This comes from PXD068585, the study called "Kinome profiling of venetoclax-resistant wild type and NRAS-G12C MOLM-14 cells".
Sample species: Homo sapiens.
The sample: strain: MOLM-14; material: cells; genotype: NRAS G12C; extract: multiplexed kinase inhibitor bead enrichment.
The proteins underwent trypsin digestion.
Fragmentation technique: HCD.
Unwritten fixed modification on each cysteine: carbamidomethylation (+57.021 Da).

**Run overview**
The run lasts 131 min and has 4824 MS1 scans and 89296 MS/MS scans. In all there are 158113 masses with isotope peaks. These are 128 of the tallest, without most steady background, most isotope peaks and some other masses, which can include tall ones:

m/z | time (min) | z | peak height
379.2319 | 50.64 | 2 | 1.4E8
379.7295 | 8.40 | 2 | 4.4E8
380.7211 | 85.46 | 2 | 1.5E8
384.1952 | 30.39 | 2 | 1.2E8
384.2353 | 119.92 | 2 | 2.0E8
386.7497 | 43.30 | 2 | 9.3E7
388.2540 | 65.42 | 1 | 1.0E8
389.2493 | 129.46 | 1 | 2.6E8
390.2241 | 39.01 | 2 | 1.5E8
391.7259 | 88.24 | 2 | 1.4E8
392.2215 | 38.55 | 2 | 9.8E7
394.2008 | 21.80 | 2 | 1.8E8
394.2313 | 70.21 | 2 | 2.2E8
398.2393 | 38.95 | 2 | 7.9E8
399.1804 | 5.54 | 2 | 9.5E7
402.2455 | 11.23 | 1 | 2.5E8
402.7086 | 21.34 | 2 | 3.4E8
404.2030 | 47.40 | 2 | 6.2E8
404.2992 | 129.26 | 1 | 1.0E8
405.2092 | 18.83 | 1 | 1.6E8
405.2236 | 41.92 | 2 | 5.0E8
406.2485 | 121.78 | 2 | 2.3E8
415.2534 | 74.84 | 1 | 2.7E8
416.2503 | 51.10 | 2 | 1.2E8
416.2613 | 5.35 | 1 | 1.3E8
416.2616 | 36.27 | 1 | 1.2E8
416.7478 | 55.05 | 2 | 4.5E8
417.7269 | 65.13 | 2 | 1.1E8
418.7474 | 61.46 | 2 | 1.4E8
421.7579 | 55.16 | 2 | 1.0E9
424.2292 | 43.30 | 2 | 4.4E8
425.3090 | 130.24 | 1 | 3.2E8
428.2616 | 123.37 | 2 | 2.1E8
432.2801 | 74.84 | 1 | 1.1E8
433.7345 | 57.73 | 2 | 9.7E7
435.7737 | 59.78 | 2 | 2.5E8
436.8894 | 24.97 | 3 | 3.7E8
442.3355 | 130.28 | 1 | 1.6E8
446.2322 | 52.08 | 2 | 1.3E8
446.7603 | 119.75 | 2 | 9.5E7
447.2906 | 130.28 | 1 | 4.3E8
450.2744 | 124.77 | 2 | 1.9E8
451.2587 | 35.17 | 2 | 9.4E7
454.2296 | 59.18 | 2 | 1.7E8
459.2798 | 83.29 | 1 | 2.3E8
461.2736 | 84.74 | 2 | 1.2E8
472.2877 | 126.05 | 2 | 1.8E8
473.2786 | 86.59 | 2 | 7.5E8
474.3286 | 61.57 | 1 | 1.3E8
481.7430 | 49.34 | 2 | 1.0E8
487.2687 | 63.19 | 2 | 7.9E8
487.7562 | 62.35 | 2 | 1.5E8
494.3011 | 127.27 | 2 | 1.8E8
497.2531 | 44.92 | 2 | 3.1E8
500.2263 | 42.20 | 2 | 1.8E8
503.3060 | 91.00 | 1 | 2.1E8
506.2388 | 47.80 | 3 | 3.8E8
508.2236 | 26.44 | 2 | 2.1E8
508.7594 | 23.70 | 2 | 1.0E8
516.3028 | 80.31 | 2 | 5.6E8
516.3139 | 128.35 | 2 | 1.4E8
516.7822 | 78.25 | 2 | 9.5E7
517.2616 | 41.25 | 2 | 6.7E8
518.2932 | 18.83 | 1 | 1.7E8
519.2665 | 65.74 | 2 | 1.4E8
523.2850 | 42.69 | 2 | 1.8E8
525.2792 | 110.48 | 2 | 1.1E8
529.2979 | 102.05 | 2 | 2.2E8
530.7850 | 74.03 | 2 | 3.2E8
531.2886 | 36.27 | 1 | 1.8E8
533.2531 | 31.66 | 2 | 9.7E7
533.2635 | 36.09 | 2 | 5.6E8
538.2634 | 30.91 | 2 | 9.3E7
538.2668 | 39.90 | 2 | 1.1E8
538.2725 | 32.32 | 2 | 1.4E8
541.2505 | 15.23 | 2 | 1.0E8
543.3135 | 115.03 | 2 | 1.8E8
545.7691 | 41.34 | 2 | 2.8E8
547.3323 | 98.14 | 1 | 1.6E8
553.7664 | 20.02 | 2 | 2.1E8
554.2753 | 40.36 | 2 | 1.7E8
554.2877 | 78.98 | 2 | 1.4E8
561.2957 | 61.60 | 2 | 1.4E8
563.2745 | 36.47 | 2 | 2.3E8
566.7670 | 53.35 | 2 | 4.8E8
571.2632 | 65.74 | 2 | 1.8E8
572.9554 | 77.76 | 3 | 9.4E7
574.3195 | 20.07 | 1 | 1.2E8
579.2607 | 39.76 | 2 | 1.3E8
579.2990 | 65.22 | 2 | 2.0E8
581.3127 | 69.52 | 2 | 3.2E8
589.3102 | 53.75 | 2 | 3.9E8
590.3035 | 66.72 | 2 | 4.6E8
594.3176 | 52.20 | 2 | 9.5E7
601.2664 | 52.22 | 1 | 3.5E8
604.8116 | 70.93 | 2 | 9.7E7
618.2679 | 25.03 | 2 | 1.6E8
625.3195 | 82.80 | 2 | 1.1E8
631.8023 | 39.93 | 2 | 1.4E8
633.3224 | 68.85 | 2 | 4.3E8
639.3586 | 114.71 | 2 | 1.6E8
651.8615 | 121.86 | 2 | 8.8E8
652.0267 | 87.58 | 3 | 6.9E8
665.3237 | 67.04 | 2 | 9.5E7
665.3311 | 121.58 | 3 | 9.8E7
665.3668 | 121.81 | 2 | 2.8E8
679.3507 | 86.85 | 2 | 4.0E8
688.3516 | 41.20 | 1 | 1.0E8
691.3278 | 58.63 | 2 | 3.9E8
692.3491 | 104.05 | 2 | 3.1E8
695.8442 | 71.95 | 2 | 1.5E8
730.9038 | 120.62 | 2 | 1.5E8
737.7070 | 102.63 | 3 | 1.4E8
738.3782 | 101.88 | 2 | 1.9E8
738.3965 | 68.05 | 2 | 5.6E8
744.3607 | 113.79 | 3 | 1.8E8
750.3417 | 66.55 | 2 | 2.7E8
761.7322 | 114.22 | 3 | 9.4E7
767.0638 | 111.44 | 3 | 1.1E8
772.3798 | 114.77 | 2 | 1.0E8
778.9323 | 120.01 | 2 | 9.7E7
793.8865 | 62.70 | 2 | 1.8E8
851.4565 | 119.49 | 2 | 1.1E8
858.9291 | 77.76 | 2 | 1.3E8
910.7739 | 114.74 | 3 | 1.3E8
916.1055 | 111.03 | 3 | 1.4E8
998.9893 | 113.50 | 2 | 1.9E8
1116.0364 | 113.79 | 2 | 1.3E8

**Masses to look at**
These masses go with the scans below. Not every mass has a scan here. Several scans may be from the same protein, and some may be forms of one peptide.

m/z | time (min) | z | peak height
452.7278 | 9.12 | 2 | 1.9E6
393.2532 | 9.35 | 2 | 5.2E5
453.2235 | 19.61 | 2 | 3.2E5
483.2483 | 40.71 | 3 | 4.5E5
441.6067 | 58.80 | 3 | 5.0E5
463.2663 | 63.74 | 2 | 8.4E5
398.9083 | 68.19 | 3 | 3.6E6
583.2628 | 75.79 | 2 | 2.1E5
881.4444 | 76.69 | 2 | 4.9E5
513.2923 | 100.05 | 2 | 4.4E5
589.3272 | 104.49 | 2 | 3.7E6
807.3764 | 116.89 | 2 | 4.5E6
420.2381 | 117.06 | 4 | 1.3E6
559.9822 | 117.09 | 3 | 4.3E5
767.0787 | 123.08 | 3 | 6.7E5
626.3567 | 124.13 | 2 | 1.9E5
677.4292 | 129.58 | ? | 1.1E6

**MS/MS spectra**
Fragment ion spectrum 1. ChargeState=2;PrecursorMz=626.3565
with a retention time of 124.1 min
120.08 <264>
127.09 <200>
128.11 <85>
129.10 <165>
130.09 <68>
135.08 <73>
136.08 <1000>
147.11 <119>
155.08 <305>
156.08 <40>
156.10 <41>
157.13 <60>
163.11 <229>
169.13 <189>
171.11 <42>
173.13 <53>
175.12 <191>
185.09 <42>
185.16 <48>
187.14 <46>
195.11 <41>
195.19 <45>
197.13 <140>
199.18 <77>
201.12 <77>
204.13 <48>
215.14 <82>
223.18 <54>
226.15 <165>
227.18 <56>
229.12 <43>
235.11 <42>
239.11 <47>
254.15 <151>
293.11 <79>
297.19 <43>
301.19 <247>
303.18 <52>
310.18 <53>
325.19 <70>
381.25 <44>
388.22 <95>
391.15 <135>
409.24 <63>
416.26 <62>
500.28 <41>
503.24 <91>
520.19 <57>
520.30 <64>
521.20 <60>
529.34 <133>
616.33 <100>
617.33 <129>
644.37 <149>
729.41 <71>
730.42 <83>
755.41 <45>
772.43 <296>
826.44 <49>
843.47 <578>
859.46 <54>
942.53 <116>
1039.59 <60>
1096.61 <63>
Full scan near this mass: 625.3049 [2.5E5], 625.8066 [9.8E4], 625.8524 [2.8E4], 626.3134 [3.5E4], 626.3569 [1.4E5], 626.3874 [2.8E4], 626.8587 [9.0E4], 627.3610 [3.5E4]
Match: [Acetyl]-IGPVAQDLLQR (fairly confident)
Protein: Ribosomal protein S6 kinase alpha-4 (RPS6KA4, O75676)
Assignments: 128.11 a1, 156.10 b1, 175.12 y1, 195.11 b2-H2O, 254.15 internal-GPV, 303.18 y2, 310.18 b3, 325.19 internal-GPVA, 381.25 a4, 409.24 b4, 416.26 y3, 520.30 y9^2+, 529.34 y4, 644.37 y5, 755.41 y6-NH3, 772.43 y6, 826.44 y7-NH3, 843.47 y7, 942.53 y8, 1039.59 y9, 1096.61 y10

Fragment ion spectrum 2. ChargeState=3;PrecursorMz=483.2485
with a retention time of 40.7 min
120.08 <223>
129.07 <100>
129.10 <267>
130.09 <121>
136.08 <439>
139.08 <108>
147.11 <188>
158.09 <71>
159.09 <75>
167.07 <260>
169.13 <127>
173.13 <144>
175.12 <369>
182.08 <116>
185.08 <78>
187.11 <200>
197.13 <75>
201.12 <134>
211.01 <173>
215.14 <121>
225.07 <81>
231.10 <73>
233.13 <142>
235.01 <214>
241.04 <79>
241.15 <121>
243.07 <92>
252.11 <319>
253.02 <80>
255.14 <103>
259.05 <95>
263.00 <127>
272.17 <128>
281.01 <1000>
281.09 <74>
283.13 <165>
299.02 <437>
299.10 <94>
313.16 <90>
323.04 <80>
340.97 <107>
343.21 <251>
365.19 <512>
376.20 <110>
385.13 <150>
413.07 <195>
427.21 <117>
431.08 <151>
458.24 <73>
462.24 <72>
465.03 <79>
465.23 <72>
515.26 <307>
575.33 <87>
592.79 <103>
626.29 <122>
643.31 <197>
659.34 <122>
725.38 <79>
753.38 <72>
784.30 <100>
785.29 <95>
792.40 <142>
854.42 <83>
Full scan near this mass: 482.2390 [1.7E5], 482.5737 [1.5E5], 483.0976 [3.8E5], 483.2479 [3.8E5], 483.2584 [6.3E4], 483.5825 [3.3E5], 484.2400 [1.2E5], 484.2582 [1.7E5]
Match: NHIPITEQGDAPR (confident)
Protein: Gem-associated protein 6 (GEMIN6, Q8WXD5)
Assignments: 158.09 y1-NH3, 175.12 y1, 252.11 b2, 255.14 y2-NH3, 272.17 y2, 313.16 y6-H2O^2+, 343.21 y3, 365.19 b3, 458.24 y4, 462.24 b4, 515.26 y5, 575.33 b5, 626.29 y6-NH3, 643.31 y6, 659.34 b6-NH3

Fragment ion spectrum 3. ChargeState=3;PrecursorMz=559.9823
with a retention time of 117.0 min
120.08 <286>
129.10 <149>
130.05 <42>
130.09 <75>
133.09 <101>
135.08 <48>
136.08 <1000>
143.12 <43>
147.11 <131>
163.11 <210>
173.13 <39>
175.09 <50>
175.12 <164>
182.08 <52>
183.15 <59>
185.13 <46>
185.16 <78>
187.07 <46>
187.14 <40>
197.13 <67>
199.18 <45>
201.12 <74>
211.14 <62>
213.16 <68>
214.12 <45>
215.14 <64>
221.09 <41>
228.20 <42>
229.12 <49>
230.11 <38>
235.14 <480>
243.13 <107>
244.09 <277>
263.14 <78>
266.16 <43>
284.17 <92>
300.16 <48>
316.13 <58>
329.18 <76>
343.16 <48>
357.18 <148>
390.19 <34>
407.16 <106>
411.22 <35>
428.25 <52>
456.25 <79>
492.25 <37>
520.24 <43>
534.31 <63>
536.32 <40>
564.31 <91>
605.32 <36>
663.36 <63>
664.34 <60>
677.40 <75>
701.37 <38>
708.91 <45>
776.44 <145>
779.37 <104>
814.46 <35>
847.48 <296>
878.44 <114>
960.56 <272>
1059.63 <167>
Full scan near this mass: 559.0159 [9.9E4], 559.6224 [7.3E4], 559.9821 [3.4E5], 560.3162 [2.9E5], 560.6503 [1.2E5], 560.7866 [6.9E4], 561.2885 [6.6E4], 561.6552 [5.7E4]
Match: VYGGEIVLALEHLHK (confident)
Protein: Ribosomal protein S6 kinase alpha-4 (RPS6KA4, O75676)
Assignments: 129.10 y1-H2O, 130.09 y1-NH3, 136.08 Y immonium, 147.11 y1, 185.13 internal-LA, 185.16 internal-IV-CO, 187.07 internal-GE, 213.16 internal-IV, 215.14 internal-EI-CO, 221.09 internal-YG, 235.14 a2, 243.13 internal-EI, 244.09 internal-GGE, 263.14 b2, 266.16 y2-H2O, 284.17 y2, 300.16 internal-GEI, 357.18 internal-GGEI, 407.16 internal-YGGE, 534.31 y4, 663.36 y5, 776.44 y6, 847.48 y7, 960.56 y8, 1059.63 y9

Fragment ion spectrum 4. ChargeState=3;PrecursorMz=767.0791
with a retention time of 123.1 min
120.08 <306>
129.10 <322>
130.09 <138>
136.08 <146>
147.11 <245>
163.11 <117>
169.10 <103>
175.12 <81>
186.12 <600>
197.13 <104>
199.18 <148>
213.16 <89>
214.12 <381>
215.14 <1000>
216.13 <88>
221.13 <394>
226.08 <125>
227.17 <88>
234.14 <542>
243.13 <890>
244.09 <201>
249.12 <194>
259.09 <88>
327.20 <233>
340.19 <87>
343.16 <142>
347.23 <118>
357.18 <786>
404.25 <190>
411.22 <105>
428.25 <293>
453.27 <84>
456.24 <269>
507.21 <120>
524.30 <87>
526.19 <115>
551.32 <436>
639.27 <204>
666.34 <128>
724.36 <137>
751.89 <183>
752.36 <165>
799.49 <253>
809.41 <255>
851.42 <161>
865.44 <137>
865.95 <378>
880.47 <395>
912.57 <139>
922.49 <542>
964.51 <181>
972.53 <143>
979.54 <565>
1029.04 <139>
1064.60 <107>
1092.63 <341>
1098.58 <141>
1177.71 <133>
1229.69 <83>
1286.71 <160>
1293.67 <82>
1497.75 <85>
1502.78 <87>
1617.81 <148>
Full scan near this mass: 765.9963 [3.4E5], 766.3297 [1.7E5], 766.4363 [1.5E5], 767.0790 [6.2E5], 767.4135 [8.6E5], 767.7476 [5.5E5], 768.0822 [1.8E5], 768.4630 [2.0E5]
Match: LENVLLDSEGHIVLTDFGLSK (confident)
Protein: Ribosomal protein S6 kinase alpha-4 (RPS6KA4, O75676)
Assignments: 120.08 F immonium, 129.10 y1-H2O, 130.09 y1-NH3, 147.11 y1, 186.12 internal-NV-CO, 199.18 internal-LL-CO, 213.16 internal-VL, 214.12 internal-NV, 215.14 a2, 216.13 y2-H2O, 226.08 internal-EN-H2O, 227.17 internal-LL, 234.14 y2, 243.13 b2, 244.09 internal-EN, 327.20 internal-NVL, 343.16 internal-ENV, 347.23 y3, 357.18 b3, 404.25 y4, 428.25 a4, 456.24 b4, 551.32 y5, 666.34 y6, 751.89 y14^2+, 809.41 y15^2+, 865.95 y16^2+, 880.47 y8, 922.49 y17^2+, 979.54 y9, 1029.04 y19^2+, 1092.63 y10, 1229.69 y11, 1286.71 y12, 1502.78 y14, 1617.81 y15

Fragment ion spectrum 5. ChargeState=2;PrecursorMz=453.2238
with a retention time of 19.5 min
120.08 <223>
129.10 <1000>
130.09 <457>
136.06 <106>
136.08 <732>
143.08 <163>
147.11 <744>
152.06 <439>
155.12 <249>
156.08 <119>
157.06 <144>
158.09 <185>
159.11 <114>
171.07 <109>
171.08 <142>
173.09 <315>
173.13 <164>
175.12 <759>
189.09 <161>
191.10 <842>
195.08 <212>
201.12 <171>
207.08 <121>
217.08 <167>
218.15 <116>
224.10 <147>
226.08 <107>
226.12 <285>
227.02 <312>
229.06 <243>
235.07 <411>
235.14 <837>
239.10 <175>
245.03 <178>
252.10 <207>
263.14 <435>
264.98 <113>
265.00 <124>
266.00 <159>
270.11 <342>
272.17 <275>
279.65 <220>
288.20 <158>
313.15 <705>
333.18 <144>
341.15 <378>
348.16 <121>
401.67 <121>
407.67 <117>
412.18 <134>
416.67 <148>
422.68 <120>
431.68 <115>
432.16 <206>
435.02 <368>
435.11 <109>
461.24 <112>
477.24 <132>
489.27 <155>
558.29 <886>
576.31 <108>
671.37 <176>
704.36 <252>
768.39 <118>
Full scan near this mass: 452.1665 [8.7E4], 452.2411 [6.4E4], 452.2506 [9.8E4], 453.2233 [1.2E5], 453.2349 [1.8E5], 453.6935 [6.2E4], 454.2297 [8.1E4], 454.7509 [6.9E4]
Match: M[Oxidation]SLPQGEK (confident)
Protein: Glutamine synthetase (GLUL, P15104)
Assignments: 129.10 y1-H2O, 130.09 y1-NH3, 147.11 y1, 171.08 b2-CH4SO, 207.08 a2, 235.07 b2, 279.65 y5^2+, 333.18 y3, 348.16 b3, 461.24 y4, 558.29 y5, 671.37 y6

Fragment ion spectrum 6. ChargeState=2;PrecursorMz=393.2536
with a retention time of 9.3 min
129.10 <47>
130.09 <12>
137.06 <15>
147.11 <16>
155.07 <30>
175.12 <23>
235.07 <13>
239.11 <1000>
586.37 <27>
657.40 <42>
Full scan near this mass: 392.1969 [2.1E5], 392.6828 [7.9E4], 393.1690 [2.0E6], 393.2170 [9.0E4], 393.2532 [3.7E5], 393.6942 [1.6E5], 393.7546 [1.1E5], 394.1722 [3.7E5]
Match: KAALVQR (fairly confident)
Protein: Ribosomal protein S6 kinase alpha-4 (RPS6KA4, O75676)
Assignments: 175.12 y1, 586.37 y5, 657.40 y6

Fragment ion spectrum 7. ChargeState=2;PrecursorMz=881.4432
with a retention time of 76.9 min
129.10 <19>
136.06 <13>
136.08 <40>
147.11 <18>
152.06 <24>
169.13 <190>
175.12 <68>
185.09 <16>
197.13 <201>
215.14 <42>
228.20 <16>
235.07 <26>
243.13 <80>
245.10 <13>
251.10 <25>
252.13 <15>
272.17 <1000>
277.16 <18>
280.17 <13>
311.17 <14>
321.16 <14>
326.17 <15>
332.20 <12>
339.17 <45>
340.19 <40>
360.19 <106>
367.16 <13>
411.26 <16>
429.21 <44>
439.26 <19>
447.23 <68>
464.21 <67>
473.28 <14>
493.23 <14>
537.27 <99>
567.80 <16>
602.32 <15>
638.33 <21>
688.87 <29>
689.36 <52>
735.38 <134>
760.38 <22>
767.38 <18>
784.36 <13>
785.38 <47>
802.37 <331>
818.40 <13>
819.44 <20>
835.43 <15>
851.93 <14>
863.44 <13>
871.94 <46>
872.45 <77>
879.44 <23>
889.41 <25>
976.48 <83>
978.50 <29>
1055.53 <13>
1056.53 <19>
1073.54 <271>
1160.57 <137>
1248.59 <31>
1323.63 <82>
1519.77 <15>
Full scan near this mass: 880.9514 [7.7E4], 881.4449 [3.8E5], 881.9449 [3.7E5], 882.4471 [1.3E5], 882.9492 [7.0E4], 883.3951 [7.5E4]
Match: LEPVYSPPGSPPPGDPR (confident)
Protein: Ribosomal protein S6 kinase alpha-4 (RPS6KA4, O75676)
Assignments: 136.08 Y immonium, 169.13 internal-PV-CO, 175.12 y1, 185.09 internal-SP, 197.13 internal-PV, 215.14 a2, 243.13 b2, 251.10 internal-YS, 252.13 internal-PPG, 272.17 y2, 326.17 internal-EPV, 339.17 internal-SPPG, 340.19 b3, 360.19 internal-PVY, 367.16 internal-PPGD, 411.26 a4, 439.26 b4, 447.23 internal-PVYS, 464.21 internal-PPPGD, 537.27 y11^2+, 602.32 b5, 638.33 y6, 735.38 y7, 760.38 y15^2+, 879.44 y9, 976.48 y10, 1055.53 y11-H2O, 1073.54 y11, 1160.57 y12, 1323.63 y13, 1519.77 y15

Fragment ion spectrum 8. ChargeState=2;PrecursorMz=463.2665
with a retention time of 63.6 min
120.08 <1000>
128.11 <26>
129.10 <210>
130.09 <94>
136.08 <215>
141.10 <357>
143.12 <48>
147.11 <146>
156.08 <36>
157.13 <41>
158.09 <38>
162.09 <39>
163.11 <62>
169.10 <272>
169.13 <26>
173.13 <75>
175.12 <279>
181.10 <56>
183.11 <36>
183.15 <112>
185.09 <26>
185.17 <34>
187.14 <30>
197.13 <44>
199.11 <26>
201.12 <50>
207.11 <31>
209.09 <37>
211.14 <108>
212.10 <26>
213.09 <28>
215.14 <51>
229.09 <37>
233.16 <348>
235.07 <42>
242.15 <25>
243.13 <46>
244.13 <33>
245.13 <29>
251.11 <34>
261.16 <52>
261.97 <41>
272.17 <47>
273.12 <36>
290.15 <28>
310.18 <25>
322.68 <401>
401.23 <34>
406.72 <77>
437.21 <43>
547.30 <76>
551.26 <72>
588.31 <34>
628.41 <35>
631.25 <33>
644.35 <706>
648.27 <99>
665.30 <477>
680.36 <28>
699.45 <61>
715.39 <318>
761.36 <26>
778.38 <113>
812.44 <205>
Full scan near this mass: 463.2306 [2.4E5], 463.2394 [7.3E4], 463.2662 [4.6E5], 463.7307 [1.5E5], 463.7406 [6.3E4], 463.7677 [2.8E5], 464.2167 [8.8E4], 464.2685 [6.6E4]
Match: IPAPFRPQ (fairly confident)
Protein: Ribosomal protein S6 kinase alpha-4 (RPS6KA4, O75676)
Assignments: 120.08 F immonium, 141.10 internal-PA-CO, 169.10 internal-PA, 183.15 a2, 211.14 b2, 244.13 y2, 245.13 internal-PF, 322.68 y5^2+, 401.23 internal-PFR, 406.72 y7^2+, 547.30 y4, 644.35 y5, 715.39 y6, 812.44 y7

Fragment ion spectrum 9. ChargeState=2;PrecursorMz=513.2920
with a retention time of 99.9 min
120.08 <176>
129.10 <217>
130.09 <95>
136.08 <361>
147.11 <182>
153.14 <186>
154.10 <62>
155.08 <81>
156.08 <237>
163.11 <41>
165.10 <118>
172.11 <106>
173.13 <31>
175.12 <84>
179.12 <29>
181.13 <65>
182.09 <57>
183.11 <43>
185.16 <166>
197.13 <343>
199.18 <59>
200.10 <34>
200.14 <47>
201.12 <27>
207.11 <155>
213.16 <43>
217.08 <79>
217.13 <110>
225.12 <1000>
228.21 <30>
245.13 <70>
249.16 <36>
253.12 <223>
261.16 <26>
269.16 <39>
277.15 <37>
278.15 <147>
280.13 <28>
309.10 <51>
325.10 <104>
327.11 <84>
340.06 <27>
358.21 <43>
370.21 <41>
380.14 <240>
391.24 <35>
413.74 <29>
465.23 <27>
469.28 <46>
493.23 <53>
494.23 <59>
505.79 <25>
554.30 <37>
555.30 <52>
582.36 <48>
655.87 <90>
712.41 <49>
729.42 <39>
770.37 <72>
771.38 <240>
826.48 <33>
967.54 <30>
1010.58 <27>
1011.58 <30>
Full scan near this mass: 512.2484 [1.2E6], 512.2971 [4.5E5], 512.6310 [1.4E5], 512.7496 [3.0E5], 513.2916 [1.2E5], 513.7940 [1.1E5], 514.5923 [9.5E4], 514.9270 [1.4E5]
Match: QAPFLVTLH (fairly confident)
Protein: Ribosomal protein S6 kinase alpha-4 (RPS6KA4, O75676)
Assignments: 120.08 F immonium, 156.08 y1, 172.11 a2, 182.09 b2-H2O, 200.10 b2, 269.16 y2, 280.13 b3-NH3, 370.21 y3, 413.74 y7^2+, 469.28 y4, 582.36 y5, 826.48 y7

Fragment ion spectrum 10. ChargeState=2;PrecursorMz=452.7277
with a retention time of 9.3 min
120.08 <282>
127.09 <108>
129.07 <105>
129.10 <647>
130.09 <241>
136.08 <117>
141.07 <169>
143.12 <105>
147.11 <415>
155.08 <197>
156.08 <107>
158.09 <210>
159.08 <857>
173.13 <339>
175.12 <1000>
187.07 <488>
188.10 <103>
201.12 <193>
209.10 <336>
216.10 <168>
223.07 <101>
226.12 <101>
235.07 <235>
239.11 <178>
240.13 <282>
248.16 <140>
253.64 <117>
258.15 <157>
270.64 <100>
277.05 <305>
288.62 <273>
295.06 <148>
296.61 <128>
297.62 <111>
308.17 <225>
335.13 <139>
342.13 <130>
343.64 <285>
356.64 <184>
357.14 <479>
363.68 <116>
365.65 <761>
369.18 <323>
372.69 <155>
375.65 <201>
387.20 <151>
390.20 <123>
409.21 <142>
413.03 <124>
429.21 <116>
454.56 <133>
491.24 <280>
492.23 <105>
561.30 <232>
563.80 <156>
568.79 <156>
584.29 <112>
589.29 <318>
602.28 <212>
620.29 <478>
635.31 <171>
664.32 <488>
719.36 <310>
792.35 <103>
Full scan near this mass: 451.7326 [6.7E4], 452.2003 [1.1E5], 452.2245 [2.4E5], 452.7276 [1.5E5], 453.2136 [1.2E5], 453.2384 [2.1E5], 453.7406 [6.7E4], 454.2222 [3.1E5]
Match: NTQAEVSR (fairly confident)
Protein: Ribosomal protein S6 kinase alpha-4 (RPS6KA4, O75676)
Assignments: 158.09 y1-NH3, 175.12 y1, 188.10 a2, 216.10 b2, 387.20 y7-NH3^2+, 561.30 y5

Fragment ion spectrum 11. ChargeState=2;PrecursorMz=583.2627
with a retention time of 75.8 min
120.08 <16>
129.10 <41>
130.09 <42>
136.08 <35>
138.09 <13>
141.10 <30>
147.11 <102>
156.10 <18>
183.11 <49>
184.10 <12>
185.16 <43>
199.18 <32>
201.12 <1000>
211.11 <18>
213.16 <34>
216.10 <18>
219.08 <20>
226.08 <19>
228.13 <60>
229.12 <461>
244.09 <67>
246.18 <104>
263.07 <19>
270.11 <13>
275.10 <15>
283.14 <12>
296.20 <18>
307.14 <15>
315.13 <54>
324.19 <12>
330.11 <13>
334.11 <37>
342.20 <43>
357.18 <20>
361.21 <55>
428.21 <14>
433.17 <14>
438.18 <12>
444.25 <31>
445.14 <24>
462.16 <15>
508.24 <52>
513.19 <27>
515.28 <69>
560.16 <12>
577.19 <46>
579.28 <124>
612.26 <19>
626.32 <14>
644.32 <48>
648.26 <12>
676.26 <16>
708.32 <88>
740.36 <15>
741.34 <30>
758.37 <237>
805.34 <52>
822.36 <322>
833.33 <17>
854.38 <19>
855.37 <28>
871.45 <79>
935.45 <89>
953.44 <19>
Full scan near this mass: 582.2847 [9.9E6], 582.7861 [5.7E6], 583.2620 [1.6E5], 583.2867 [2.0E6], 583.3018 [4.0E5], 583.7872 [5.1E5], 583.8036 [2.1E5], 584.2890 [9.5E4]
Match: not identified
Some peaks fit a peptide that may have been co-isolated: DLINEAM[Oxidation]DVK (2+, m/z 582.29): 147.11 y1, 229.12 b2, 246.18 y2, 342.20 b3, 361.21 y3, 508.24 y4, 579.28 y5, 708.32 y6, 822.36 y7, 935.45 y8

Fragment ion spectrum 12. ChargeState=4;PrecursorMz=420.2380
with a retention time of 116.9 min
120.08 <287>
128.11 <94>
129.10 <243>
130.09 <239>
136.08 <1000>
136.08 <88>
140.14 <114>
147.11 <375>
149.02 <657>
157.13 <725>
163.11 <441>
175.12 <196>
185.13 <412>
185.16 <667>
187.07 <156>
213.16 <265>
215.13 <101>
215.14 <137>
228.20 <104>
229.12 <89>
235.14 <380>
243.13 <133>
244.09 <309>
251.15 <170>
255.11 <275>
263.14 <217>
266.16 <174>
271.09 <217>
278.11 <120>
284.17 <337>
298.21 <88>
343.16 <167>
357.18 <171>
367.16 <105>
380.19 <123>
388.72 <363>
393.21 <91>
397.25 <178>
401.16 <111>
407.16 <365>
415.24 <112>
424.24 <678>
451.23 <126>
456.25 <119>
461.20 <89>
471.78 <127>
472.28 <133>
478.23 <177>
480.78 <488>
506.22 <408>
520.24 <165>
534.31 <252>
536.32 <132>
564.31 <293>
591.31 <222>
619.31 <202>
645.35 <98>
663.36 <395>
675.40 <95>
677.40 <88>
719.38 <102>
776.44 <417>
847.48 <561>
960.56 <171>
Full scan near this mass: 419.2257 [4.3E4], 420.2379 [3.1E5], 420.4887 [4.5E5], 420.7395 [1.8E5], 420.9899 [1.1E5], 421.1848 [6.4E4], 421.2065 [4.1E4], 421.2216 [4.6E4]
Same neutral mass as scan 3, at another charge and at about the same time. Recurring here: that scan's b2, y1, y2, y4, y5, y6, y7 and y8.
Match: VYGGEIVLALEHLHK (confident)
Protein: Ribosomal protein S6 kinase alpha-4 (RPS6KA4, O75676)
Assignments: 129.10 y1-H2O, 130.09 y1-NH3, 136.08 Y immonium, 147.11 y1, 157.13 internal-LA-CO, 185.13 internal-LA, 185.16 internal-IV-CO, 187.07 internal-GE, 213.16 internal-IV, 215.14 internal-EI-CO, 235.14 a2, 243.13 internal-EI, 244.09 internal-GGE, 251.15 internal-HL, 263.14 b2, 266.16 y2-H2O, 278.11 internal-YGG, 284.17 y2, 298.21 internal-LAL, 357.18 internal-GGEI, 380.19 internal-LEH, 388.72 y6^2+, 397.25 y3, 407.16 internal-YGGE, 415.24 y7-H2O^2+, 424.24 y7^2+, 451.23 internal-ALEH, 471.78 y8-H2O^2+, 472.28 y8-H2O^2+ 13C, 478.23 a5, 480.78 y8^2+, 506.22 b5, 534.31 y4, 591.31 a6, 619.31 b6, 645.35 y5-H2O, 663.36 y5, 776.44 y6, 847.48 y7, 960.56 y8

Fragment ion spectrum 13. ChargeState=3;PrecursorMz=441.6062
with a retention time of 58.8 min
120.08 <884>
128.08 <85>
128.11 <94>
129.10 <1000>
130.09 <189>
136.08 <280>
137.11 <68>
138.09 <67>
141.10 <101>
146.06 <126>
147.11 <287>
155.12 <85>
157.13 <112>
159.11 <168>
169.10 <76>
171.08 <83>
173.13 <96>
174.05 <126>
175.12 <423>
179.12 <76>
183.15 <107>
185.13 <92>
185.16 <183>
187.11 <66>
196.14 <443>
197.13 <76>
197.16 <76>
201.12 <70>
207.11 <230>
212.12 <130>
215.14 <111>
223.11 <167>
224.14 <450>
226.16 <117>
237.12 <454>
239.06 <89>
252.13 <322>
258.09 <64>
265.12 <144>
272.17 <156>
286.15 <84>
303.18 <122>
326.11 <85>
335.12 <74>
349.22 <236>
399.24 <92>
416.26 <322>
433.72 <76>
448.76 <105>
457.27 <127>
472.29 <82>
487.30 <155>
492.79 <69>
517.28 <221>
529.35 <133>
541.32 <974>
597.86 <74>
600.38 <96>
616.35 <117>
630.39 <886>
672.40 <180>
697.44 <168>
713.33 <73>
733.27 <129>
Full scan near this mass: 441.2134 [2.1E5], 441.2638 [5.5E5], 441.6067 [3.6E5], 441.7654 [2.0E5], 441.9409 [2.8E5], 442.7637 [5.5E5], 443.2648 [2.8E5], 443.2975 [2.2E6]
Match: KIPAPFRPQIR (fairly confident)
Protein: Ribosomal protein S6 kinase alpha-4 (RPS6KA4, O75676)
Assignments: 120.08 F immonium, 175.12 y1, 197.13 b4-NH3^2+, 399.24 y3-NH3, 416.26 y3, 448.76 y7-NH3^2+, 457.27 y7^2+, 492.79 y8^2+, 541.32 y9^2+, 597.86 y10^2+

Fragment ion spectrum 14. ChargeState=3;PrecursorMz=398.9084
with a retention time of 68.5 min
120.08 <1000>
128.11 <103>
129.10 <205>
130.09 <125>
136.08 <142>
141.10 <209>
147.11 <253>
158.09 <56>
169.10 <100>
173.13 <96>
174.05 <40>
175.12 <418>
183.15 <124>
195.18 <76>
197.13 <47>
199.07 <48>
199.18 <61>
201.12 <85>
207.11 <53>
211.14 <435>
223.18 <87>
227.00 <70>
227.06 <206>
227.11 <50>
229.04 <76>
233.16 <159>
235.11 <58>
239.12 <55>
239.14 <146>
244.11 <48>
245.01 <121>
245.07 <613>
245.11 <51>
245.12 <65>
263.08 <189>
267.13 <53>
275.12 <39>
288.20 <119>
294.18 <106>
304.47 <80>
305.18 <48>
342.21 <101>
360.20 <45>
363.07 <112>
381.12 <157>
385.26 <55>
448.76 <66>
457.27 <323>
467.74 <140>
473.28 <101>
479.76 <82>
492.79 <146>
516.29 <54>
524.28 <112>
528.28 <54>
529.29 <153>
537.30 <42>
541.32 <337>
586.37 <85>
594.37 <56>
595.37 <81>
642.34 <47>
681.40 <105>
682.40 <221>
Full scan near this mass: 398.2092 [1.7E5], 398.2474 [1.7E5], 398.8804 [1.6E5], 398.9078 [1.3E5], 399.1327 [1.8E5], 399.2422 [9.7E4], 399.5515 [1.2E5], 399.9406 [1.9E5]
Compared with scan 13, the neutral mass is about 128.09 Da lighter. Shared peaks include that scan's y1, y7^2+, y8^2+ and y9^2+.
Match: IPAPFRPQIR (confident)
Protein: Ribosomal protein S6 kinase alpha-4 (RPS6KA4, O75676)
Assignments: 120.08 F immonium, 158.09 y1-NH3, 175.12 y1, 183.15 a2, 211.14 b2, 288.20 y2, 305.18 y7^3+, 448.76 y7-NH3^2+, 457.27 y7^2+, 492.79 y8^2+, 529.29 internal-FRPQ, 541.32 y9^2+, 682.40 b6

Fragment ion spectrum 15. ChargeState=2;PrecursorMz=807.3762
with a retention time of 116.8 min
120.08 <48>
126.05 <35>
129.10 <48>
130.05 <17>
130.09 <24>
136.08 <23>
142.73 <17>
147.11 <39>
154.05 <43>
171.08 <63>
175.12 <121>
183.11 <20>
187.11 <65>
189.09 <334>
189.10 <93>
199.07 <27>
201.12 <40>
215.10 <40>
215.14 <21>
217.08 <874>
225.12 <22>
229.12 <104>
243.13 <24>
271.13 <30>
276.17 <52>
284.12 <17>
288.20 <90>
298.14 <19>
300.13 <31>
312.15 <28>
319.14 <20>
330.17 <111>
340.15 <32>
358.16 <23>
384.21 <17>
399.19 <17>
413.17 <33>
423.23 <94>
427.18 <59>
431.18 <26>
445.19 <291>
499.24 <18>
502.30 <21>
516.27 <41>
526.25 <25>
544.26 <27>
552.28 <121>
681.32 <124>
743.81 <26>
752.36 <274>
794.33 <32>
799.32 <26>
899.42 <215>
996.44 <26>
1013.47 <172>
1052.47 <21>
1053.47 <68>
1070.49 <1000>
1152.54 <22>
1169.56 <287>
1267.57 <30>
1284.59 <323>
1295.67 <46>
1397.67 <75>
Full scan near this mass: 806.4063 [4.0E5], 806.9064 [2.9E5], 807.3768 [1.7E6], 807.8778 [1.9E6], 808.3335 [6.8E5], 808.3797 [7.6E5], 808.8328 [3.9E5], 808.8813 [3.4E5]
Match: SELDVGNFAEEFTR (confident)
Protein: Ribosomal protein S6 kinase alpha-4 (RPS6KA4, O75676)
Assignments: 120.08 F immonium, 175.12 y1, 187.11 internal-DV-CO, 189.09 a2, 199.07 b2-H2O, 201.12 internal-LD-CO, 215.10 internal-DV, 215.14 internal-EL-CO, 217.08 b2, 225.12 internal-EL-H2O, 229.12 internal-LD, 243.13 internal-EL, 276.17 y2, 312.15 b3-H2O, 319.14 internal-GNF, 330.17 b3, 340.15 internal-ELD-H2O, 358.16 internal-ELD, 423.23 y3, 427.18 b4-H2O, 445.19 b4, 516.27 a5, 526.25 b5-H2O, 544.26 b5, 552.28 y4, 681.32 y5, 752.36 y6, 899.42 y7, 996.44 y8-NH3, 1013.47 y8, 1052.47 y9-H2O, 1053.47 y9-NH3, 1070.49 y9, 1152.54 y10-NH3, 1169.56 y10, 1267.57 y11-NH3, 1284.59 y11, 1397.67 y12

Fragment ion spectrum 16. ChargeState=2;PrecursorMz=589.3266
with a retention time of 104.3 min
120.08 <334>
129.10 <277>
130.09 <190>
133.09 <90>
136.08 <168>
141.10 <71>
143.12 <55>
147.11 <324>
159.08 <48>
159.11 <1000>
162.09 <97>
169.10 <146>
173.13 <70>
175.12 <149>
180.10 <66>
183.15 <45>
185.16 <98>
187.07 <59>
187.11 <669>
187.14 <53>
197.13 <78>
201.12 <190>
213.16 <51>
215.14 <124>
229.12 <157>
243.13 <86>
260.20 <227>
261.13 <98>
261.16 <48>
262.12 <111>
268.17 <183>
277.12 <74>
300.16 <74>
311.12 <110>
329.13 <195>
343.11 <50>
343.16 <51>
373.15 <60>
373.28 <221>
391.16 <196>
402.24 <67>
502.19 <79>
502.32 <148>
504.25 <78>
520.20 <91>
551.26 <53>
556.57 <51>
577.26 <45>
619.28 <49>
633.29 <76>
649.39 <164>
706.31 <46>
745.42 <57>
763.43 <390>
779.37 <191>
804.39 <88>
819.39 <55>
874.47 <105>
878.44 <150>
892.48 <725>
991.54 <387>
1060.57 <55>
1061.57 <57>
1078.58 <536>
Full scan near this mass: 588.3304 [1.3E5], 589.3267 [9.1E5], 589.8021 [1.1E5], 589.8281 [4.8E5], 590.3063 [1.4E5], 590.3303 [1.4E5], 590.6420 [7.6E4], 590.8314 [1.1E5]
Match: VSVENFELLK (confident)
Protein: Ribosomal protein S6 kinase alpha-4 (RPS6KA4, O75676)
Assignments: 120.08 F immonium, 129.10 y1-H2O, 130.09 y1-NH3, 147.11 y1, 159.11 a2, 169.10 b2-H2O, 187.11 b2, 201.12 internal-VE-CO, 215.14 internal-EL-CO, 229.12 internal-VE, 243.13 internal-EL, 260.20 y2, 262.12 internal-NF, 268.17 b3-H2O, 277.12 internal-FE, 343.16 internal-VEN, 373.15 internal-ENF-H2O, 373.28 y3, 391.16 internal-ENF, 502.32 y4, 504.25 internal-NFEL, 520.20 internal-ENFE, 649.39 y5, 745.42 y6-H2O, 763.43 y6, 874.47 y7-H2O, 892.48 y7, 991.54 y8, 1060.57 y9-H2O, 1061.57 y9-H2O 13C, 1078.58 y9

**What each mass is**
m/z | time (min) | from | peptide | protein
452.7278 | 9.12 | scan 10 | NTQAEVSR | RPS6KA4
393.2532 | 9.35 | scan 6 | KAALVQR | RPS6KA4
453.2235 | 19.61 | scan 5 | M[Oxidation]SLPQGEK | GLUL
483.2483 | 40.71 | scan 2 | NHIPITEQGDAPR | GEMIN6
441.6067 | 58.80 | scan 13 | KIPAPFRPQIR | RPS6KA4
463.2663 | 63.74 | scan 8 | IPAPFRPQ | RPS6KA4
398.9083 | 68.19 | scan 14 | IPAPFRPQIR | RPS6KA4
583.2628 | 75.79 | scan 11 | unknown | -
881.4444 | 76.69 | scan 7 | LEPVYSPPGSPPPGDPR | RPS6KA4
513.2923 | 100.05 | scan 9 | QAPFLVTLH | RPS6KA4
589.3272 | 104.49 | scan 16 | VSVENFELLK | RPS6KA4
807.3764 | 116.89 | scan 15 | SELDVGNFAEEFTR | RPS6KA4
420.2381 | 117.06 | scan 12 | VYGGEIVLALEHLHK | RPS6KA4
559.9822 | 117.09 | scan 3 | VYGGEIVLALEHLHK | RPS6KA4
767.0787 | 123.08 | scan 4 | LENVLLDSEGHIVLTDFGLSK | RPS6KA4
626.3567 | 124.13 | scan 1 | [Acetyl]-IGPVAQDLLQR | RPS6KA4
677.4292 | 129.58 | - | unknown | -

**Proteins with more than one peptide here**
- Scans 1, 3, 4, 6, 7, 8, 9, 10, 12, 13, 14, 15 and 16: 12 peptides of Ribosomal protein S6 kinase alpha-4 (RPS6KA4, O75676). These scans cover residues 28-37, 69-75, 94-102, 140-154, 164-184, 245-252, 265-275 and 313-354 of its 772 residues.